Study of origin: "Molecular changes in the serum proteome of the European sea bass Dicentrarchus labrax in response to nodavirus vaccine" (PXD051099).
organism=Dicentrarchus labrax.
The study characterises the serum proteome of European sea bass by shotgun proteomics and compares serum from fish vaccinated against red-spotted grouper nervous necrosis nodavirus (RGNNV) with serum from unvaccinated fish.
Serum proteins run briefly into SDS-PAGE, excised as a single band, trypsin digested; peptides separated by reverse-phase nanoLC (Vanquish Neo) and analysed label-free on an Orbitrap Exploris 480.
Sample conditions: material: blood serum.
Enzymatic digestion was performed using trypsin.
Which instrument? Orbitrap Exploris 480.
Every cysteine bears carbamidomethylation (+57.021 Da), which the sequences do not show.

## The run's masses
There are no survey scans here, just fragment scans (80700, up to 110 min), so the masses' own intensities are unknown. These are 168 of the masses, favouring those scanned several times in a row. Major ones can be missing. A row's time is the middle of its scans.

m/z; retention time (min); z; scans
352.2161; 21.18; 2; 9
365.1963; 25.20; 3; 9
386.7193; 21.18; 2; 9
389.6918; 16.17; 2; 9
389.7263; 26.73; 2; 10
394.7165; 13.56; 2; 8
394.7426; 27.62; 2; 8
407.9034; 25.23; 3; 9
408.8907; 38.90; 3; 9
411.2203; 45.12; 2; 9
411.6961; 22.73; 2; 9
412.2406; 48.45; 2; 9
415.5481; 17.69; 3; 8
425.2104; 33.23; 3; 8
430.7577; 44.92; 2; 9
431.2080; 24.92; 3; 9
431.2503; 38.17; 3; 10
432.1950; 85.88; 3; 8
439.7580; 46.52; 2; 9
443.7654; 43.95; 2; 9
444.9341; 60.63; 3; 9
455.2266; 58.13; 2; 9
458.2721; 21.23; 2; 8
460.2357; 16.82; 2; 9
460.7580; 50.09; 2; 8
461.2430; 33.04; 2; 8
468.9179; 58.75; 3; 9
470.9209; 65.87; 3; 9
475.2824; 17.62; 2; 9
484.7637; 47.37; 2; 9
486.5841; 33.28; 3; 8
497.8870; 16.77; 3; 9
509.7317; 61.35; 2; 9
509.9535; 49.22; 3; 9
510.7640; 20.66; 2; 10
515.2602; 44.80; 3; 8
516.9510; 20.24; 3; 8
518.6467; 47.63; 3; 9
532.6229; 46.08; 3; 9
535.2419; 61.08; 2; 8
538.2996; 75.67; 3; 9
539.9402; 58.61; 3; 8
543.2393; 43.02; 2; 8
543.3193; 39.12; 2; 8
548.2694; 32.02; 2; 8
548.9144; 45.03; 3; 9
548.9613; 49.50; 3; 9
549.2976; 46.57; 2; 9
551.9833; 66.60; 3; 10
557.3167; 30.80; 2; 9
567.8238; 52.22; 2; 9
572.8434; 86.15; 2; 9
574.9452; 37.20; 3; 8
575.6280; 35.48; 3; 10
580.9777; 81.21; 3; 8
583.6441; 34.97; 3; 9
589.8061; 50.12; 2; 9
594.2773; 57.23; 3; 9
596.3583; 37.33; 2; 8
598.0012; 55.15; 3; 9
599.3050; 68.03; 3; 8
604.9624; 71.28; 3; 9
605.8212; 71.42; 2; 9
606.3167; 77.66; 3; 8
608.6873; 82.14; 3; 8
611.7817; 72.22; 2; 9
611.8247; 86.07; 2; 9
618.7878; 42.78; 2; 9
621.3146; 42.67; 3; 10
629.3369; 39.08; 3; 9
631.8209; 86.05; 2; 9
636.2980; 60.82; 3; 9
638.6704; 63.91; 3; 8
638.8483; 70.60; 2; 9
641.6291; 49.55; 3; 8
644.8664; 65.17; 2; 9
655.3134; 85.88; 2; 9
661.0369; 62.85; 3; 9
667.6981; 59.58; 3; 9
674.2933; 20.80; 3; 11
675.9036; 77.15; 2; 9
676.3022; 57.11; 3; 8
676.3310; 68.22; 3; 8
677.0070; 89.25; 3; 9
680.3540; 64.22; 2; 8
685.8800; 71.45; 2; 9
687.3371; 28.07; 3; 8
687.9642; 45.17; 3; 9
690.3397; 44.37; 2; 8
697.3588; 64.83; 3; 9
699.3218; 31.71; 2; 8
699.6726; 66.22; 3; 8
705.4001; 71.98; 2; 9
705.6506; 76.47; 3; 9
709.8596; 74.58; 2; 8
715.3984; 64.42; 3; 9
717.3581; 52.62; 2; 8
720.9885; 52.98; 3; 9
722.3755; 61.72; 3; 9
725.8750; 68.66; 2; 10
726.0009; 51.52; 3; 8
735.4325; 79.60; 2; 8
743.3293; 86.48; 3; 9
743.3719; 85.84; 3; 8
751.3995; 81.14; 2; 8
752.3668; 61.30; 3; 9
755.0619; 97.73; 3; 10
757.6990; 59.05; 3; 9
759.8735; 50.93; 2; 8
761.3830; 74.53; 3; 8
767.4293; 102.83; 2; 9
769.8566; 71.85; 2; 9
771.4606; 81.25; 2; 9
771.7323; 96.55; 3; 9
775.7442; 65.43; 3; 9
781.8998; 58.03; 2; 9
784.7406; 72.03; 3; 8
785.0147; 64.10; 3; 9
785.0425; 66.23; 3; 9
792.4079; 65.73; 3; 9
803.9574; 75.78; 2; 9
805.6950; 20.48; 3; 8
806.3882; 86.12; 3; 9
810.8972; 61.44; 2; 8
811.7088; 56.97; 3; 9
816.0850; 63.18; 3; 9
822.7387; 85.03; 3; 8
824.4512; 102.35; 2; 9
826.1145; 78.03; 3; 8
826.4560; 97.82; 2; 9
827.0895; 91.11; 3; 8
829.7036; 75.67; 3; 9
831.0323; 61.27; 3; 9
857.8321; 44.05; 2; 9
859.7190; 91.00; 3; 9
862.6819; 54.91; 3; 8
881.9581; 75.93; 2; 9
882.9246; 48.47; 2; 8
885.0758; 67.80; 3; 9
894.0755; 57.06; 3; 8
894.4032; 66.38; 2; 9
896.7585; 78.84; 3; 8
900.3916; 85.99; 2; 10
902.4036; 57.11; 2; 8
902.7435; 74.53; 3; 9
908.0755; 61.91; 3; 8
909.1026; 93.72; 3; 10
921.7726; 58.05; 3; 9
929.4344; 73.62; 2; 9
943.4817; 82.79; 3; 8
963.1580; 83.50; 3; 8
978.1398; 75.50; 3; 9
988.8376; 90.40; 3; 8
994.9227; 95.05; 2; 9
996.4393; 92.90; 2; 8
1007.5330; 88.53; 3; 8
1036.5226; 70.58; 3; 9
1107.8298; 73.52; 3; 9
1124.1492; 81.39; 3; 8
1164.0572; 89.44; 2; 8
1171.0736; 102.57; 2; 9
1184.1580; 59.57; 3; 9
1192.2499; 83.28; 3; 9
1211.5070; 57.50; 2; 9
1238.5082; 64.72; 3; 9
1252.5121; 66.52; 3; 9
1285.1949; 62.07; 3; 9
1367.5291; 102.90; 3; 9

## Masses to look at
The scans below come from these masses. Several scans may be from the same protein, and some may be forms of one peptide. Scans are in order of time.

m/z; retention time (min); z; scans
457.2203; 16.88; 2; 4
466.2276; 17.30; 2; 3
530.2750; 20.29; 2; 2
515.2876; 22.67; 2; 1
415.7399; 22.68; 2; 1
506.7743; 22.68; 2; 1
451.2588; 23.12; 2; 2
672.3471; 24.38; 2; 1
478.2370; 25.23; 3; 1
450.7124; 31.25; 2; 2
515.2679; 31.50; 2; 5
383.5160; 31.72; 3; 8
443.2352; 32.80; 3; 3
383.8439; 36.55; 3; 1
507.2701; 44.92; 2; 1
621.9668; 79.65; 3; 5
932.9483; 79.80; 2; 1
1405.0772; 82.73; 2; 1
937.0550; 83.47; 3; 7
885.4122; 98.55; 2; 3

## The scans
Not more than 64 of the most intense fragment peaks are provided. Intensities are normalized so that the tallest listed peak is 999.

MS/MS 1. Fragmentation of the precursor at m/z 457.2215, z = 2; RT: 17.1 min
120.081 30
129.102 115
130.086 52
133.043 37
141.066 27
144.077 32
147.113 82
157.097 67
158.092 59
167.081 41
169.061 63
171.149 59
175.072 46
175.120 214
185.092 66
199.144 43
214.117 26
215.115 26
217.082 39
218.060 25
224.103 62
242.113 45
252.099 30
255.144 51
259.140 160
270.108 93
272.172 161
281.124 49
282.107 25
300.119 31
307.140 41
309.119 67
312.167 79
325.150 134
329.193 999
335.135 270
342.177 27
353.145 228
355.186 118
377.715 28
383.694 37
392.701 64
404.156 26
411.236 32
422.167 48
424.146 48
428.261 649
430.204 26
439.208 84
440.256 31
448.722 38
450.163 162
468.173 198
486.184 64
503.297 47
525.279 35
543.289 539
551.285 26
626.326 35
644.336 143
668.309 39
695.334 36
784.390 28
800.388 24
Best hit: EGT[-18.0106]TDVGPR
Assignment confidence: 0.80
Not ruled out: E[-18.0106]GTTDVGPR, 0.05
Labelled peaks (best match):
ion	m/z
y1	175.120
y2	272.172
y3	329.193
y4	428.261
y5	543.289
y6	644.336
y8	784.390
y8^2	392.701
b3	270.108
b5	486.184
y1-17	158.092
y2-17	255.144
y3-17	312.167
y4-17	411.236
y5-18	525.279
y6-18	626.326
y7-18^2	355.186
y8-18^2	383.694
b2-18	169.061
b3-18	252.099
b4-18	353.145
b5-18	468.173
a3	242.113
int(VG-28)	129.102
int(GT[-18.0106])	141.066
int(VG)	157.097
int(T[-18.0106]T-18)	167.081
int(T[-18.0106]T)	185.092
int(TD)	217.082
int(T[-18.0106]TD-18)	282.107
int(T[-18.0106]TD)	300.119

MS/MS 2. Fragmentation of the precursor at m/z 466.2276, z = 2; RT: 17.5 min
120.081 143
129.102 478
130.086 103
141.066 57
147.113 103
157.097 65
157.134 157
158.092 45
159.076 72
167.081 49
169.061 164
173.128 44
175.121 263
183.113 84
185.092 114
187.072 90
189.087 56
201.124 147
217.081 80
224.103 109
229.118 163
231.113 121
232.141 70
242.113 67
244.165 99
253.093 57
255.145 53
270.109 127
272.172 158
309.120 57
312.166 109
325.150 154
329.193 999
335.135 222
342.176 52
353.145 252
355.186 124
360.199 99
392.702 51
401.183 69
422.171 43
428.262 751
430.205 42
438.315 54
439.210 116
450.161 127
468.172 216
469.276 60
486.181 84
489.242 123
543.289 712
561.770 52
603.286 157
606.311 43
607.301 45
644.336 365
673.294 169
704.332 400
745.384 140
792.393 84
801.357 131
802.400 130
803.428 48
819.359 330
Best hit: EGTTDVGPR
Assignment confidence: 0.99
Labelled peaks:
ion	m/z
y1	175.121
y2	272.172
y3	329.193
y4	428.262
y5	543.289
y6	644.336
y7	745.384
y8	802.400
b2	187.072
y1-17	158.092
y2-17	255.145
y3-17	312.166
y8-18^2	392.702
b2-18	169.061
b3-18	270.109
b5-18	486.181
a2	159.076
int(VG-28)	129.102
int(VG)	157.097
int(TD-28)	189.087
int(TD)	217.081

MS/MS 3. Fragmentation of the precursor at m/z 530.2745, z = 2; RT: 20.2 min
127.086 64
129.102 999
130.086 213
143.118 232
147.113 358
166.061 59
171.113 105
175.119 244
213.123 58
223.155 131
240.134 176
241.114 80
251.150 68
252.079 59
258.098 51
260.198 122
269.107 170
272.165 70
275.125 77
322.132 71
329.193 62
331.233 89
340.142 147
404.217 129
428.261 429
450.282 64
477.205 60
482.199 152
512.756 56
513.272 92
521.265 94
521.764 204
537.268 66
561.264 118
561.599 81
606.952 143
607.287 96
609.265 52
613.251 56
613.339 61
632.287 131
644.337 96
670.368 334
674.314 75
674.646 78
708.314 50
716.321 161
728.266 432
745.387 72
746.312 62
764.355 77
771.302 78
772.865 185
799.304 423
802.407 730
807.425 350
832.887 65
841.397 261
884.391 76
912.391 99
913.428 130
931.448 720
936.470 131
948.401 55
Against scan 2, the neutral mass is about 128.09 Da heavier. Recurring here: scan 2's y1, y3, y4, y6, y7 and y8.
Best hit: KEGTTDVGPR
Assignment confidence: 0.99
Labelled peaks:
ion	m/z
y1	175.119
y3	329.193
y4	428.261
y6	644.337
y7	745.387
y8	802.407
y9	931.448
b6	632.287
b2-18	240.134
prec-18^2	521.265
prec-17^2	521.764

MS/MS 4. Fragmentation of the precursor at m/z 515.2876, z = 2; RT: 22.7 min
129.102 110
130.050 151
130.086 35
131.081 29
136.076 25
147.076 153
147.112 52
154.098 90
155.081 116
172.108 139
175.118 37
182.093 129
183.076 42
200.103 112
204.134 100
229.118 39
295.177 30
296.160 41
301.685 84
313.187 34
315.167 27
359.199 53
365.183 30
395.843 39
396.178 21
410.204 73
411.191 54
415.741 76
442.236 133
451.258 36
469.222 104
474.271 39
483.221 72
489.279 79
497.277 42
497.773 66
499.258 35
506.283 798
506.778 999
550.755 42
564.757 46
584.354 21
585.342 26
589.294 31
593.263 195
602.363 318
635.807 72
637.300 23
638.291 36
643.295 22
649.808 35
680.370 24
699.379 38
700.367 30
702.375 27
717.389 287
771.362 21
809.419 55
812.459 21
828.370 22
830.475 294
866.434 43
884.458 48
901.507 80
Best hit: QALDLREGK
Assignment confidence: 0.99
Labelled peaks:
ion	m/z
y1	147.112
y2	204.134
y4	489.279
y5	602.363
y5^2	301.685
y6	717.389
y6^2	359.199
y7	830.475
y7^2	415.741
y8	901.507
y8^2	451.258
b2	200.103
b3	313.187
b8^2	442.236
y1-18	129.102
y1-17	130.086
y3-18	315.167
y5-18	584.354
y5-17	585.342
y6-18	699.379
y6-17	700.367
y7-18	812.459
b2-18	182.093
b2-17	183.076
b3-18	295.177
b3-17	296.160
b4-18	410.204
b4-17	411.191
b6-17	680.370
b7-17	809.419
b8-17	866.434
a2	172.108
prec-18^2	506.283
prec-17^2	506.778
int(LD)	229.118

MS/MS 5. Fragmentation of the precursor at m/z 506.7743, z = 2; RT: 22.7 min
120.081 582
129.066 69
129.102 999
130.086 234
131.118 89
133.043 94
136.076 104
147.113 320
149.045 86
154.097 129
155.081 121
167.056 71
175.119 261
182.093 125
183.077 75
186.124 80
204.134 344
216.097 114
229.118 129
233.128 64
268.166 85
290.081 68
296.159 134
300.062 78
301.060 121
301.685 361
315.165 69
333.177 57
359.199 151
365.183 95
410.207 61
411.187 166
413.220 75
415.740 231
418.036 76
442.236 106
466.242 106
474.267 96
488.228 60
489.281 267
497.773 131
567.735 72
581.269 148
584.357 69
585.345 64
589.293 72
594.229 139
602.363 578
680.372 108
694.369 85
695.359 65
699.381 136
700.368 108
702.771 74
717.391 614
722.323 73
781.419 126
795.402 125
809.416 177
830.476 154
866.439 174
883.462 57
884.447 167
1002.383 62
Compared with scan 4, this peptide measures about 17.03 Da lighter. Recurring here: that scan's y2, y4, y5, y5^2, y6, y6^2, y7 and y7^2. Moved by the same mass: scan 4's b2 to 183.077, b3 to 296.159.
Best hit: [-17.0265]-QALDLREGK
Assignment confidence: 0.99
Labelled peaks:
ion	m/z
y1	147.113
y2	204.134
y3	333.177
y4	489.281
y5	602.363
y5^2	301.685
y6	717.391
y6^2	359.199
y7	830.476
y7^2	415.740
b2	183.077
b3	296.159
b4	411.187
b6	680.372
b7	809.416
b8	866.439
y1-18	129.102
y1-17	130.086
y2-18	186.124
y3-18	315.165
y5-18	584.357
y6-18	699.381
y6-17	700.368
a2	155.081
a3	268.166
a7	781.419
prec-18^2	497.773
int(LD)	229.118

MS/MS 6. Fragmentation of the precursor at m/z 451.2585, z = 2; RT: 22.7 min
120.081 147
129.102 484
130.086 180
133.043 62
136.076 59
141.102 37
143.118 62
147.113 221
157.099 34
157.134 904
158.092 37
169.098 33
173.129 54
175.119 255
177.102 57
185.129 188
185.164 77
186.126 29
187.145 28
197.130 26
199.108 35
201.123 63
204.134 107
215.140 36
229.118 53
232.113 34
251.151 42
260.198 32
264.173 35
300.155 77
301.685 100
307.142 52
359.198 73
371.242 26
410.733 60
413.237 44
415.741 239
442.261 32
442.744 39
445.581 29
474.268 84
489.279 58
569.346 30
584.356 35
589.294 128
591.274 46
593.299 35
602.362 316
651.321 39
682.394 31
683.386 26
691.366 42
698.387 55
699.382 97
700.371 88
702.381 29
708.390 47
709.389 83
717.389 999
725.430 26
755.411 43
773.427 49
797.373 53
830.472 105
Compared with scan 4, the neutral mass is about 128.06 Da lighter. The peaks in common include scan 4's y2, y4, y5, y5^2, y6, y6^2, y7 and y7^2. Shifted by that mass: that scan's b3 to 185.129 (b2 here).
Best hit: ALDLREGK
Assignment confidence: 0.99
Labelled peaks:
ion	m/z
y1	147.113
y2	204.134
y4	489.279
y5	602.362
y5^2	301.685
y6	717.389
y6^2	359.198
y7	830.472
y7^2	415.741
b2	185.129
b3	300.155
b4	413.237
b5	569.346
b6	698.387
b7	755.411
y1-18	129.102
y1-17	130.086
y5-18	584.356
y6-18	699.382
a2	157.134
prec-17^2	442.744
int(LD-28)	201.123
int(LD)	229.118

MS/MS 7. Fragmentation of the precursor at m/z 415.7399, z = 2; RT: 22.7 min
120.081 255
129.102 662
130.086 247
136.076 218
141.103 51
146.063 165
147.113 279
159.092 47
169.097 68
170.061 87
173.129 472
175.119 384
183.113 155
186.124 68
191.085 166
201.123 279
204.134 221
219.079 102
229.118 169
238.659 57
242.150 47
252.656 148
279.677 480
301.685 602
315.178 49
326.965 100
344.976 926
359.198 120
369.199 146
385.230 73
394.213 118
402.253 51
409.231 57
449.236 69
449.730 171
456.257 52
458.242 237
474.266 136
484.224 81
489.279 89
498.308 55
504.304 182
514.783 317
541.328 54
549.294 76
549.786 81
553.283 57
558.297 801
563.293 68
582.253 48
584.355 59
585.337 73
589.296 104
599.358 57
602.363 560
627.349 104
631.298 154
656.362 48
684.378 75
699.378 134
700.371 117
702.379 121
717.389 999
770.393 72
Against scan 6, this peptide measures about 71.04 Da lighter. The peaks in common include scan 6's y1, y2, y4, y5, y5^2, y6 and y6^2. Moved by the same mass: that scan's b3 to 229.118 (b2 here), b5 to 498.308 (b4 here), b6 to 627.349 (b5 here).
Best hit: LDLREGK
Assignment confidence: 0.99
Labelled peaks:
ion	m/z
y1	147.113
y2	204.134
y4	489.279
y5	602.363
y5^2	301.685
y6	717.389
y6^2	359.198
b2	229.118
b4	498.308
b5	627.349
y1-18	129.102
y1-17	130.086
y2-18	186.124
y5-18	584.355
y5-17	585.337
y6-18	699.378
a2	201.123
int(LREG)	456.257

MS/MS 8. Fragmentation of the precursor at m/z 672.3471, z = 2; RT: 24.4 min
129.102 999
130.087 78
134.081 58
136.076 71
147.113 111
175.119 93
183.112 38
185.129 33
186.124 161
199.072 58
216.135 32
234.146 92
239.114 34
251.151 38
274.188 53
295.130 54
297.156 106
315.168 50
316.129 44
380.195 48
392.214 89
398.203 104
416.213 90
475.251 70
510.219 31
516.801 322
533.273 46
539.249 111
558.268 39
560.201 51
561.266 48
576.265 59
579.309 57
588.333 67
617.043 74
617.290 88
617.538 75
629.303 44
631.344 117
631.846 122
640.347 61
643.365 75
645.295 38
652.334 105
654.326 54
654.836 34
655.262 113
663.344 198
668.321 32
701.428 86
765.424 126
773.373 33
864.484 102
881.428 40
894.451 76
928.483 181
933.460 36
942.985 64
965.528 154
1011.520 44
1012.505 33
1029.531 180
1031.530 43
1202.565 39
Best hit: EGKTYLIM[+15.9949]GTSK
Assignment confidence: 0.99
Labelled peaks:
ion	m/z
y1	147.113
y2	234.146
y4	392.214
y5	539.249
y6	652.334
y7	765.424
y8	928.483
y9	1029.531
y10^2	579.309
b3	315.168
b4	416.213
y1-18	129.102
y1-17	130.087
y2-18	216.135
y5-64	475.251
y6-64	588.333
y8-64	864.484
y9-64	965.528
y9-18	1011.520
y9-17	1012.505
b3-18	297.156
b4-18	398.203
b5-18	561.266
prec-64^2	640.347
prec-18^2	663.344
Y immonium	136.076

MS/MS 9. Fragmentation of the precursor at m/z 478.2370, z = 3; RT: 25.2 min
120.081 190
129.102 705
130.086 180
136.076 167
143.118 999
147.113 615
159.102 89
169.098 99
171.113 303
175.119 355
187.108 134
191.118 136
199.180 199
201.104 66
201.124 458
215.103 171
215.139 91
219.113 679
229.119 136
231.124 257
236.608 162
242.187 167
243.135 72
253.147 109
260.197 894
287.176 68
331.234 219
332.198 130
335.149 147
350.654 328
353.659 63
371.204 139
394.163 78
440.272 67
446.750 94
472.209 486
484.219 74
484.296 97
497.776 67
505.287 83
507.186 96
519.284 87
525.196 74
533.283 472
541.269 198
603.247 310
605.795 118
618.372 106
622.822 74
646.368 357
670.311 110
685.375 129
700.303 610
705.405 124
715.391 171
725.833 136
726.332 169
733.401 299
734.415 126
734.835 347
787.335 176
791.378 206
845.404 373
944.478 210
Best hit: QRTFLSPMHCR
Assignment confidence: 0.99
Labelled peaks:
ion	m/z
y1	175.119
y2	335.149
y3	472.209
y3^2	236.608
y4	603.247
y5	700.303
y5^2	350.654
y6	787.335
b4	533.283
b5	646.368
b6	733.401
b6-18	715.391
b9-17^2	541.269
a4	505.287
a5	618.372
a6	705.405
F immonium	120.081

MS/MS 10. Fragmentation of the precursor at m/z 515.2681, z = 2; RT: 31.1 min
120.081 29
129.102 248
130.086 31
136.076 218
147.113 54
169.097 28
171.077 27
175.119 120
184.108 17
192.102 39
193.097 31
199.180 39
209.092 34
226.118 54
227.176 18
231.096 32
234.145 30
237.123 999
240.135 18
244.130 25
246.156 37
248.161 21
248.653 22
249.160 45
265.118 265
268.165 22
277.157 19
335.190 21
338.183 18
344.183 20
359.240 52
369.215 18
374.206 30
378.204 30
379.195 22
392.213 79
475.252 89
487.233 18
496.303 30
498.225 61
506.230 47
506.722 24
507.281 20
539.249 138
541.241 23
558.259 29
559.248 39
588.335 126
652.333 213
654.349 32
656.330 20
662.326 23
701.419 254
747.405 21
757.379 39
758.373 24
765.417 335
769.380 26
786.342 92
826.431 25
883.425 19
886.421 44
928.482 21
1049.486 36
Against scan 8, this peptide measures about 314.16 Da lighter. The peaks in common include that scan's y1, y2, y4, y5, y6, y7 and y8.
Best hit: TYLIM[+15.9949]GTSK
Assignment confidence: 0.99
Labelled peaks:
ion	m/z
y1	147.113
y2	234.145
y3	335.190
y4	392.213
y5	539.249
y6	652.333
y7	765.417
y8	928.482
b2	265.118
b3	378.204
b8	883.425
y1-18	129.102
y1-17	130.086
y4-18	374.206
y5-64	475.252
y6-64	588.335
y7-64	701.419
y7-18	747.405
a2	237.123
int(LI-28)	199.180
int(LI)	227.176
int(YL-28)	249.160
int(YL)	277.157
Y immonium	136.076

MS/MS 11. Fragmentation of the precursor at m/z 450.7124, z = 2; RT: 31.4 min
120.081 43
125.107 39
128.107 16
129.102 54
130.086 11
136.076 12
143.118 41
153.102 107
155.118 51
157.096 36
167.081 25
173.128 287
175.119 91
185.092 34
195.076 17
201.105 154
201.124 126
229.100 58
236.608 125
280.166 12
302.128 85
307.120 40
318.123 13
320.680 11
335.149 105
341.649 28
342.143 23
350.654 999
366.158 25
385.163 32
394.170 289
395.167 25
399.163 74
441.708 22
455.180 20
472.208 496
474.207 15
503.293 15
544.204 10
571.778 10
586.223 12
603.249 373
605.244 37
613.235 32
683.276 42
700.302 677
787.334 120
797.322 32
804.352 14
Relative to scan 9, the neutral mass is about 532.28 Da lighter. Recurring here: scan 9's y1, y2, y3, y4, y5, y5^2 and y6. Moved by the same mass: scan 9's b6 to 201.124 (b2 here).
Best hit: LSPMHCR
Assignment confidence: 0.99
Labelled peaks:
ion	m/z
y1	175.119
y2	335.149
y3	472.208
y4	603.249
y4^2	302.128
y5	700.302
y5^2	350.654
y6	787.334
y6^2	394.170
b2	201.124
y2-17	318.123
y3-17	455.180
y4-17	586.223
y5-17	683.276
y5-17^2	342.143
y6-18^2	385.163
b3-18	280.166
a2	173.128
prec-18^2	441.708
int(SP-28)	157.096
int(SP-18)	167.081
int(SP)	185.092
int(PM-28)	201.105
int(PM)	229.100
int(PMH)	366.158

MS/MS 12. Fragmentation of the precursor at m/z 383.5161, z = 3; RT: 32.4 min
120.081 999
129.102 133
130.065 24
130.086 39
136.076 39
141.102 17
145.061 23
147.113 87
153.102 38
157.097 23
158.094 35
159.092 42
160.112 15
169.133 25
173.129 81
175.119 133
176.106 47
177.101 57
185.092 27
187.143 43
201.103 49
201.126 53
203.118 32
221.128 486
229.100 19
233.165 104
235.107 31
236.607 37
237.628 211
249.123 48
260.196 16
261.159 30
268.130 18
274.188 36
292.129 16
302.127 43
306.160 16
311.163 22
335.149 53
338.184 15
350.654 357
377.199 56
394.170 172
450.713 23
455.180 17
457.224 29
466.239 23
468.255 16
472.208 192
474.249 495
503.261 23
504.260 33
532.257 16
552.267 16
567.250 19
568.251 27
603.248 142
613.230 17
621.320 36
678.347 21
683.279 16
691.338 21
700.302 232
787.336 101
Against scan 11, the neutral mass is about 248.12 Da heavier. Recurring here: that scan's y2, y3, y4, y4^2, y5, y5^2, y6 and y6^2.
Best hit: TFLSPMHCR
Assignment confidence: 0.99
Labelled peaks:
ion	m/z
y1	175.119
y2	335.149
y3	472.208
y3^2	236.607
y4	603.248
y4^2	302.127
y5	700.302
y5^2	350.654
y6	787.336
y6^2	394.170
y7^2	450.713
b2	249.123
y1-17	158.094
y3-17	455.180
y5-17	683.279
a2	221.128
int(SP-28)	157.097
int(SP)	185.092
int(PM)	229.100
int(FL-28)	233.165
int(FL)	261.159
F immonium	120.081
Probable co-eluting peptide: SGFPAMR [z=2] - b2 145.061, b3 292.129, y2 306.160, y3 377.199, y4 474.249, y5 621.320

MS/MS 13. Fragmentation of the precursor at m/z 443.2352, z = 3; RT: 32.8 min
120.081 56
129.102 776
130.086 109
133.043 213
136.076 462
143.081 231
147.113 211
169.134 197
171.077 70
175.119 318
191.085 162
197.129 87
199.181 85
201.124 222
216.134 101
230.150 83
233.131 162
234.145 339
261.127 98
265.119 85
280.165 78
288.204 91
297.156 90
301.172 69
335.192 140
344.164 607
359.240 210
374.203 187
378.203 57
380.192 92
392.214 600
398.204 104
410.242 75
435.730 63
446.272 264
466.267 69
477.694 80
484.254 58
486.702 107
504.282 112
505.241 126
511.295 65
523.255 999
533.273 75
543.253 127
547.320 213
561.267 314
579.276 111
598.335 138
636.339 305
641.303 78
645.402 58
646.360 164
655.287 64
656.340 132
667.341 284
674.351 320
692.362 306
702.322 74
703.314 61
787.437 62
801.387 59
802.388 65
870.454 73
Against scan 8, this peptide measures about 16.00 Da lighter. Shared peaks include scan 8's y1, y2 and y4. Moved by the same mass: scan 8's y5 to 523.255, y6 to 636.339.
Best hit: EGKTYLIMGTSK
Assignment confidence: 0.99
Labelled peaks:
ion	m/z
y1	147.113
y2	234.145
y3	335.192
y4	392.214
y5	523.255
y6	636.339
b5	579.276
b6	692.362
y1-18	129.102
y1-17	130.086
y2-18	216.134
y4-18	374.203
y5-18	505.241
b3-18	297.156
b4-18	398.204
b5-18	561.267
b6-18	674.351
b7-18	787.437
int(KT)	230.150
int(TY)	265.119
int(TYL)	378.203
Y immonium	136.076

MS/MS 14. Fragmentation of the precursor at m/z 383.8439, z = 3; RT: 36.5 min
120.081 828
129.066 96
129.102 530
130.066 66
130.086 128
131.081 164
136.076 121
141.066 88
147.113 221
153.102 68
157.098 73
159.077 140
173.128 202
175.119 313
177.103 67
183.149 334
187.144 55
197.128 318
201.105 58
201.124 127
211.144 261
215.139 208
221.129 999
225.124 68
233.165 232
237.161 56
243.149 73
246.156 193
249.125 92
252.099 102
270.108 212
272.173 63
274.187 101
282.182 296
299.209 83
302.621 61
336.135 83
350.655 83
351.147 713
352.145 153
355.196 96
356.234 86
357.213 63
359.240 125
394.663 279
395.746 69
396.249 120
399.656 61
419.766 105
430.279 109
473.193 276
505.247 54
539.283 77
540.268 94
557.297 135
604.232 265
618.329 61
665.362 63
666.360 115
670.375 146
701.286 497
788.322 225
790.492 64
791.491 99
Against scan 12, this peptide measures about 0.98 Da heavier. Recurring here: scan 12's b2. Shifted by that mass, divided by the ion's charge: that scan's y2 to 336.135, y3 to 473.193, y4 to 604.232, y4^2 to 302.621, y5 to 701.286.
Best hit: TFLSPMHCR[+0.9840]
Assignment confidence: 0.85
Labelled peaks:
ion	m/z
y2	336.135
y3	473.193
y4	604.232
y4^2	302.621
y5	701.286
y5^2	351.147
y6	788.322
y6^2	394.663
b2	249.125
y1-17	159.077
a2	221.129
F immonium	120.081

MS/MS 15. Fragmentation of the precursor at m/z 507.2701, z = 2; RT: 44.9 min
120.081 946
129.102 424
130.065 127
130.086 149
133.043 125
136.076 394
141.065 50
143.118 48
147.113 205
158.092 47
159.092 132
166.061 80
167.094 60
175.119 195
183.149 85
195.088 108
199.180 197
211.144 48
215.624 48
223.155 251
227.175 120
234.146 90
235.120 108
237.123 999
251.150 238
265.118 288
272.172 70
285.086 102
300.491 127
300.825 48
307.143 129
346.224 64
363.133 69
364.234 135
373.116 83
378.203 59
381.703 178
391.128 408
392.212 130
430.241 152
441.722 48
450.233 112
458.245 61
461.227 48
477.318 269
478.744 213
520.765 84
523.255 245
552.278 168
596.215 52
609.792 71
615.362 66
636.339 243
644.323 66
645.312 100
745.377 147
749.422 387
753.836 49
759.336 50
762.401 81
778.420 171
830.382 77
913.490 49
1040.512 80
Against scan 10, the neutral mass is about 16.00 Da lighter. The peaks in common include that scan's b2, b3, y1, y2 and y4. Moved by the same mass: that scan's y5 to 523.255, y6 to 636.339, y7 to 749.422.
Best hit: TYLIMGTSK
Assignment confidence: 0.99
Labelled peaks:
ion	m/z
y1	147.113
y2	234.146
y4	392.212
y5	523.255
y6	636.339
y7	749.422
b2	265.118
b3	378.203
y1-18	129.102
y1-17	130.086
a2	237.123
Y immonium	136.076
Probable co-eluting peptide: HLILPLADHSICK [z=3] - b2 251.150, y2 307.143, b3 364.234, b4 477.318, y5 644.323, y7 830.382, y9 1040.512

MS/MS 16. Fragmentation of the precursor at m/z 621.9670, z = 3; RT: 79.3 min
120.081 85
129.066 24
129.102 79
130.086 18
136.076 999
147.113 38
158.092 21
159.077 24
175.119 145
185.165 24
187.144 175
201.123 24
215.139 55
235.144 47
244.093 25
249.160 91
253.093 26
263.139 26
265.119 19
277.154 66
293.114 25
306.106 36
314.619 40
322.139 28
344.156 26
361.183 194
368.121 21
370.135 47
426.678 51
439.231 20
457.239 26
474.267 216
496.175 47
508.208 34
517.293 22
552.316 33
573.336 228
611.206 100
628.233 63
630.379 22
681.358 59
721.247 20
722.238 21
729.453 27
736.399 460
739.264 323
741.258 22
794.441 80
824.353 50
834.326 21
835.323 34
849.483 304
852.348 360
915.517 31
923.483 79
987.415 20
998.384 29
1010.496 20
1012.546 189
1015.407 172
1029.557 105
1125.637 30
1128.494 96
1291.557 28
Best hit: HDDQDQLYLYVLGER
Assignment confidence: 0.99
Labelled peaks:
ion	m/z
y1	175.119
y3	361.183
y4	474.267
y5	573.336
y6	736.399
y7	849.483
y8	1012.546
y9	1125.637
b2	253.093
b3	368.121
b4	496.175
b5	611.206
b5^2	306.106
b6	739.264
b6^2	370.135
b7	852.348
b7^2	426.678
b8	1015.407
b8^2	508.208
b9	1128.494
b10	1291.557
y1-17	158.092
y3-17	344.156
y4-17	457.239
b6-18	721.247
b6-17	722.238
b7-17	835.323
b8-17	998.384
a7	824.353
a8	987.415
int(YV-28)	235.144
int(DQ)	244.093
int(LY-28)	249.160
int(YV)	263.139
int(LY)	277.154
Y immonium	136.076

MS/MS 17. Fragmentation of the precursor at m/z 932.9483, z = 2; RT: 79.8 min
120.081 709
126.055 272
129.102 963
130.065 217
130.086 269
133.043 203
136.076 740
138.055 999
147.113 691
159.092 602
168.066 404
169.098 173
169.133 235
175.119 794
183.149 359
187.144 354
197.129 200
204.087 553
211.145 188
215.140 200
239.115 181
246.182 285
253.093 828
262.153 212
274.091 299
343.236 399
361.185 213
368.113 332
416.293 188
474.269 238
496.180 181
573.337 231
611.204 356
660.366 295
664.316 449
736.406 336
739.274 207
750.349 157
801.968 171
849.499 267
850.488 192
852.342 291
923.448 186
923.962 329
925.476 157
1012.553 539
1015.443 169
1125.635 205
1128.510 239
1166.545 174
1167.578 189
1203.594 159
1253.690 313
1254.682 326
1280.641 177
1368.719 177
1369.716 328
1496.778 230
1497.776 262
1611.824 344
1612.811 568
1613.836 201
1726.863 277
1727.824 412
Best hit: HDDQDQLYLYVLGER picked at isotope +1
Assignment confidence: 0.99
Labelled peaks:
ion	m/z
y1	175.119
y3	361.185
y4	474.269
y5	573.337
y6	736.406
y8	1012.553
y9	1125.635
y10	1253.690
y11	1368.719
y12	1496.778
y13	1611.824
b2	253.093
b4	496.180
b5	611.204
b6	739.274
b7	852.342
b9	1128.510
prec-18^2	923.448
Y immonium	136.076
y11 13C	1369.716
y12 13C	1497.776

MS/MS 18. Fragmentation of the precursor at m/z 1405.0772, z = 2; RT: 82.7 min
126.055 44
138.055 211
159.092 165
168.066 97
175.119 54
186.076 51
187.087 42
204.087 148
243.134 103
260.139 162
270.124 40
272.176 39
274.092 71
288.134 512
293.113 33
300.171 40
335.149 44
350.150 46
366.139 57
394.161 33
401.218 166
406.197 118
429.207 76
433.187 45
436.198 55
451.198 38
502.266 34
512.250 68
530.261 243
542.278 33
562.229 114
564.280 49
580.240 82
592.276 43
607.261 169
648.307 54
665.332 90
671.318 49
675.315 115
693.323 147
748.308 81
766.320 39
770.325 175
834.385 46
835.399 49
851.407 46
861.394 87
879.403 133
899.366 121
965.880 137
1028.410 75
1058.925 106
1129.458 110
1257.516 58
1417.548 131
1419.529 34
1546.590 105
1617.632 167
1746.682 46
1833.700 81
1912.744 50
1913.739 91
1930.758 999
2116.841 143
Best hit: TWIEYWPSEAECQTEEYGNTCR
Assignment confidence: 0.99
Labelled peaks:
ion	m/z
y1	175.119
y2	335.149
y3	436.198
y5	607.261
y6	770.325
y7	899.366
y8	1028.410
y9	1129.458
y10	1257.516
y11	1417.548
y12	1546.590
y13	1617.632
y14	1746.682
y15	1833.700
y16	1930.758
y16^2	965.880
y17	2116.841
y17^2	1058.925
b2	288.134
b3	401.218
b4	530.261
b5	693.323
b6	879.403
y16-18	1912.744
y16-17	1913.739
b2-18	270.124
b4-18	512.250
b5-18	675.315
b6-18	861.394
a2	260.139
a4	502.266
a5	665.332
a6	851.407
int(IE)	243.134
int(WI-28)	272.176
int(EY)	293.113
int(WI)	300.171
int(YW)	350.150
int(IEY)	406.197
int(WIEY)	592.276
W immonium	159.092

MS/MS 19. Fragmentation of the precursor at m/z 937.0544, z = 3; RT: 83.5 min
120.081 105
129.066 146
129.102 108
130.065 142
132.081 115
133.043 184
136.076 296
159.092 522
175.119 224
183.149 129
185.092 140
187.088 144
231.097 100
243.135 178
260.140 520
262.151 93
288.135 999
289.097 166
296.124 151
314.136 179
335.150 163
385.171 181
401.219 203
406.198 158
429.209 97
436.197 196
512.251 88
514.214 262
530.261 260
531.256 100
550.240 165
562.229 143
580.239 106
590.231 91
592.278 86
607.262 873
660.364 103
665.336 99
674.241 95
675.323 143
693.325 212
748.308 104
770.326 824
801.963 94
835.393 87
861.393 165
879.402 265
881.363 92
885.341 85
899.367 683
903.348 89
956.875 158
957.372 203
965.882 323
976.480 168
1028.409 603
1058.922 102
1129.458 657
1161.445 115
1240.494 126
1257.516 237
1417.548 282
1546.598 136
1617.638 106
The same neutral mass as scan 18, at another charge. Recurring here: that scan's y8, y9, y10, y11, y12, y13, y16^2 and y17^2.
Best hit: TWIEYWPSEAECQTEEYGNTCR
Assignment confidence: 0.99
Labelled peaks:
ion	m/z
y1	175.119
y2	335.150
y3	436.197
y4	550.240
y5	607.262
y6	770.326
y7	899.367
y8	1028.409
y9	1129.458
y10	1257.516
y11	1417.548
y12	1546.598
y13	1617.638
y16^2	965.882
y17^2	1058.922
b2	288.135
b3	401.219
b4	530.261
b5	693.325
b6	879.402
y5-17	590.231
y7-18	881.363
y10-17	1240.494
y16-18^2	956.875
y16-17^2	957.372
b4-18	512.251
b6-18	861.393
a2	260.140
int(PS)	185.092
int(TE)	231.097
int(IE)	243.135
int(CQ)	289.097
int(PSE-18)	296.124
int(PSE)	314.136
int(PSEA)	385.171
int(IEY)	406.198
int(PSEAE)	514.214
int(WIEY)	592.278
int(PSEAEC)	674.241
C(cam) immonium	133.043
Y immonium	136.076
W immonium	159.092

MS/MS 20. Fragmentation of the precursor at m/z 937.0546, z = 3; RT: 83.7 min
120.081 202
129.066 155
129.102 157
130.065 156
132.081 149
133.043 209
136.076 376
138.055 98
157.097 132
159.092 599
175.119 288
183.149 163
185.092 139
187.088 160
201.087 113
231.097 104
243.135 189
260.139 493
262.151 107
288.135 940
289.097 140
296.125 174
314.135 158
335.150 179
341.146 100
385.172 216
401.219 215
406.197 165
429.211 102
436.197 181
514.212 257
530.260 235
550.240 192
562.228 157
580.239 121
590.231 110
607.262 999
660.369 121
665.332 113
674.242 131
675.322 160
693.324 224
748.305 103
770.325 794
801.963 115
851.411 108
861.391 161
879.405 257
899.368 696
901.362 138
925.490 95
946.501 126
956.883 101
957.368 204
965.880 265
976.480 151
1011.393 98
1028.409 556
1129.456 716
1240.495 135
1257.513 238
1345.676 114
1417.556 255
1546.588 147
The same precursor as scan 19 and at about the same time. Shared peaks include that scan's y6, y7, y8, y9, y10, y11, y12 and y16^2.
Best hit: TWIEYWPSEAECQTEEYGNTCR
Assignment confidence: 0.99
Labelled peaks:
ion	m/z
y1	175.119
y2	335.150
y3	436.197
y4	550.240
y5	607.262
y6	770.325
y7	899.368
y8	1028.409
y9	1129.456
y10	1257.513
y11	1417.556
y12	1546.588
y16^2	965.880
b2	288.135
b3	401.219
b4	530.260
b5	693.324
b6	879.405
y5-17	590.231
y10-17	1240.495
y16-18^2	956.883
y16-17^2	957.368
b6-18	861.391
a2	260.139
a5	665.332
a6	851.411
int(PS-28)	157.097
int(PS)	185.092
int(EA)	201.087
int(TE)	231.097
int(IE)	243.135
int(CQ)	289.097
int(PSE-18)	296.125
int(PSE)	314.135
int(PSEA)	385.172
int(IEY)	406.197
int(WIE)	429.211
int(PSEAE)	514.212
int(PSEAEC)	674.242
C(cam) immonium	133.043
Y immonium	136.076
W immonium	159.092

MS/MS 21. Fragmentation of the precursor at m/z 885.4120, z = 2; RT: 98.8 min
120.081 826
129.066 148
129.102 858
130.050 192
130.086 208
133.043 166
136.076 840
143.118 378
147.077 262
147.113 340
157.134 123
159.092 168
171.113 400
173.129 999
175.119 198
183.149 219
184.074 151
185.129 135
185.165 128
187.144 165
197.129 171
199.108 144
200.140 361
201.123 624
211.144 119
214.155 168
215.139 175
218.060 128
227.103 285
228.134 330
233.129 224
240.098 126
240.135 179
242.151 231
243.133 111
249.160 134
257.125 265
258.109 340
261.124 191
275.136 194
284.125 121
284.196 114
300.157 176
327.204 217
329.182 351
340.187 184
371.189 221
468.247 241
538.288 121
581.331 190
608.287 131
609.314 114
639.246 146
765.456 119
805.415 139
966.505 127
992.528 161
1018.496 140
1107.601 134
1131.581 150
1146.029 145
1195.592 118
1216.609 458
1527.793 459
Best hit: GLEALEQGYGLFGCQQ
Assignment confidence: 0.90
Labelled peaks:
ion	m/z
y1	147.077
y2	275.136
y5	639.246
b2	171.113
b3	300.157
b4	371.189
b10	1018.496
b11	1131.581
y1-18	129.066
y1-17	130.050
y2-18	257.125
y2-17	258.109
a2	143.118
F immonium	120.081
C(cam) immonium	133.043
Y immonium	136.076

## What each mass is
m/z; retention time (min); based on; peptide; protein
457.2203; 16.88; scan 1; EGT[-18.0106]TDVGPR (site uncertain); Complement C3 (A0A8C4HN87)
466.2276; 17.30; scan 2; EGTTDVGPR; Complement C3 (A0A8C4HN87)
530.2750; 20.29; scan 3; KEGTTDVGPR; Complement C3 (A0A8C4HN87)
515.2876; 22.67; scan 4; QALDLREGK; Complement C3 (A0A8C4HN87)
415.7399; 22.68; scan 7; LDLREGK; Complement C3 (A0A8C4HN87)
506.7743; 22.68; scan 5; [-17.0265]-QALDLREGK; Complement C3 (A0A8C4HN87)
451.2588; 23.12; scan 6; ALDLREGK; Complement C3 (A0A8C4HN87)
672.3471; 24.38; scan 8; EGKTYLIM[+15.9949]GTSK; Complement C3 (A0A8C4HN87)
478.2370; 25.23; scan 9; QRTFLSPMHCR; Complement C3 (A0A8C4HN87)
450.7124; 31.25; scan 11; LSPMHCR; Complement C3 (A0A8C4HN87)
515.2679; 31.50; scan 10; TYLIM[+15.9949]GTSK; Complement C3 (A0A8C4HN87)
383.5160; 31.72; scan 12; TFLSPMHCR; Complement C3 (A0A8C4HN87)
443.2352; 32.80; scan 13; EGKTYLIMGTSK; Complement C3 (A0A8C4HN87)
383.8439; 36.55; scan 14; TFLSPMHCR[+0.9840]; Complement C3 (A0A8C4HN87)
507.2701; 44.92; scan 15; TYLIMGTSK; Complement C3 (A0A8C4HN87)
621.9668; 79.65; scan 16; HDDQDQLYLYVLGER; Complement C3 (A0A8C4HN87)
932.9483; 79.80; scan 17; HDDQDQLYLYVLGER picked at isotope +1; Complement C3 (A0A8C4HN87)
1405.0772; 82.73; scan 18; TWIEYWPSEAECQTEEYGNTCR; Complement C3 (A0A8C4HN87)
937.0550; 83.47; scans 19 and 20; TWIEYWPSEAECQTEEYGNTCR; Complement C3 (A0A8C4HN87)
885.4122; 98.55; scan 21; GLEALEQGYGLFGCQQ; Complement C3 (A0A8C4HN87)

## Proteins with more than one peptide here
- Scans 1, 2, 3, 4, 5, 6, 7, 8, 9, 10, 11, 12, 13, 14, 15, 16, 17, 18, 19, 20 and 21: 13 peptides of Complement C3 (LOC127354389, A0A8C4HN87). These scans cover residues 1545-1554, 1557-1585 and 1589-1641 of its 1641 residues.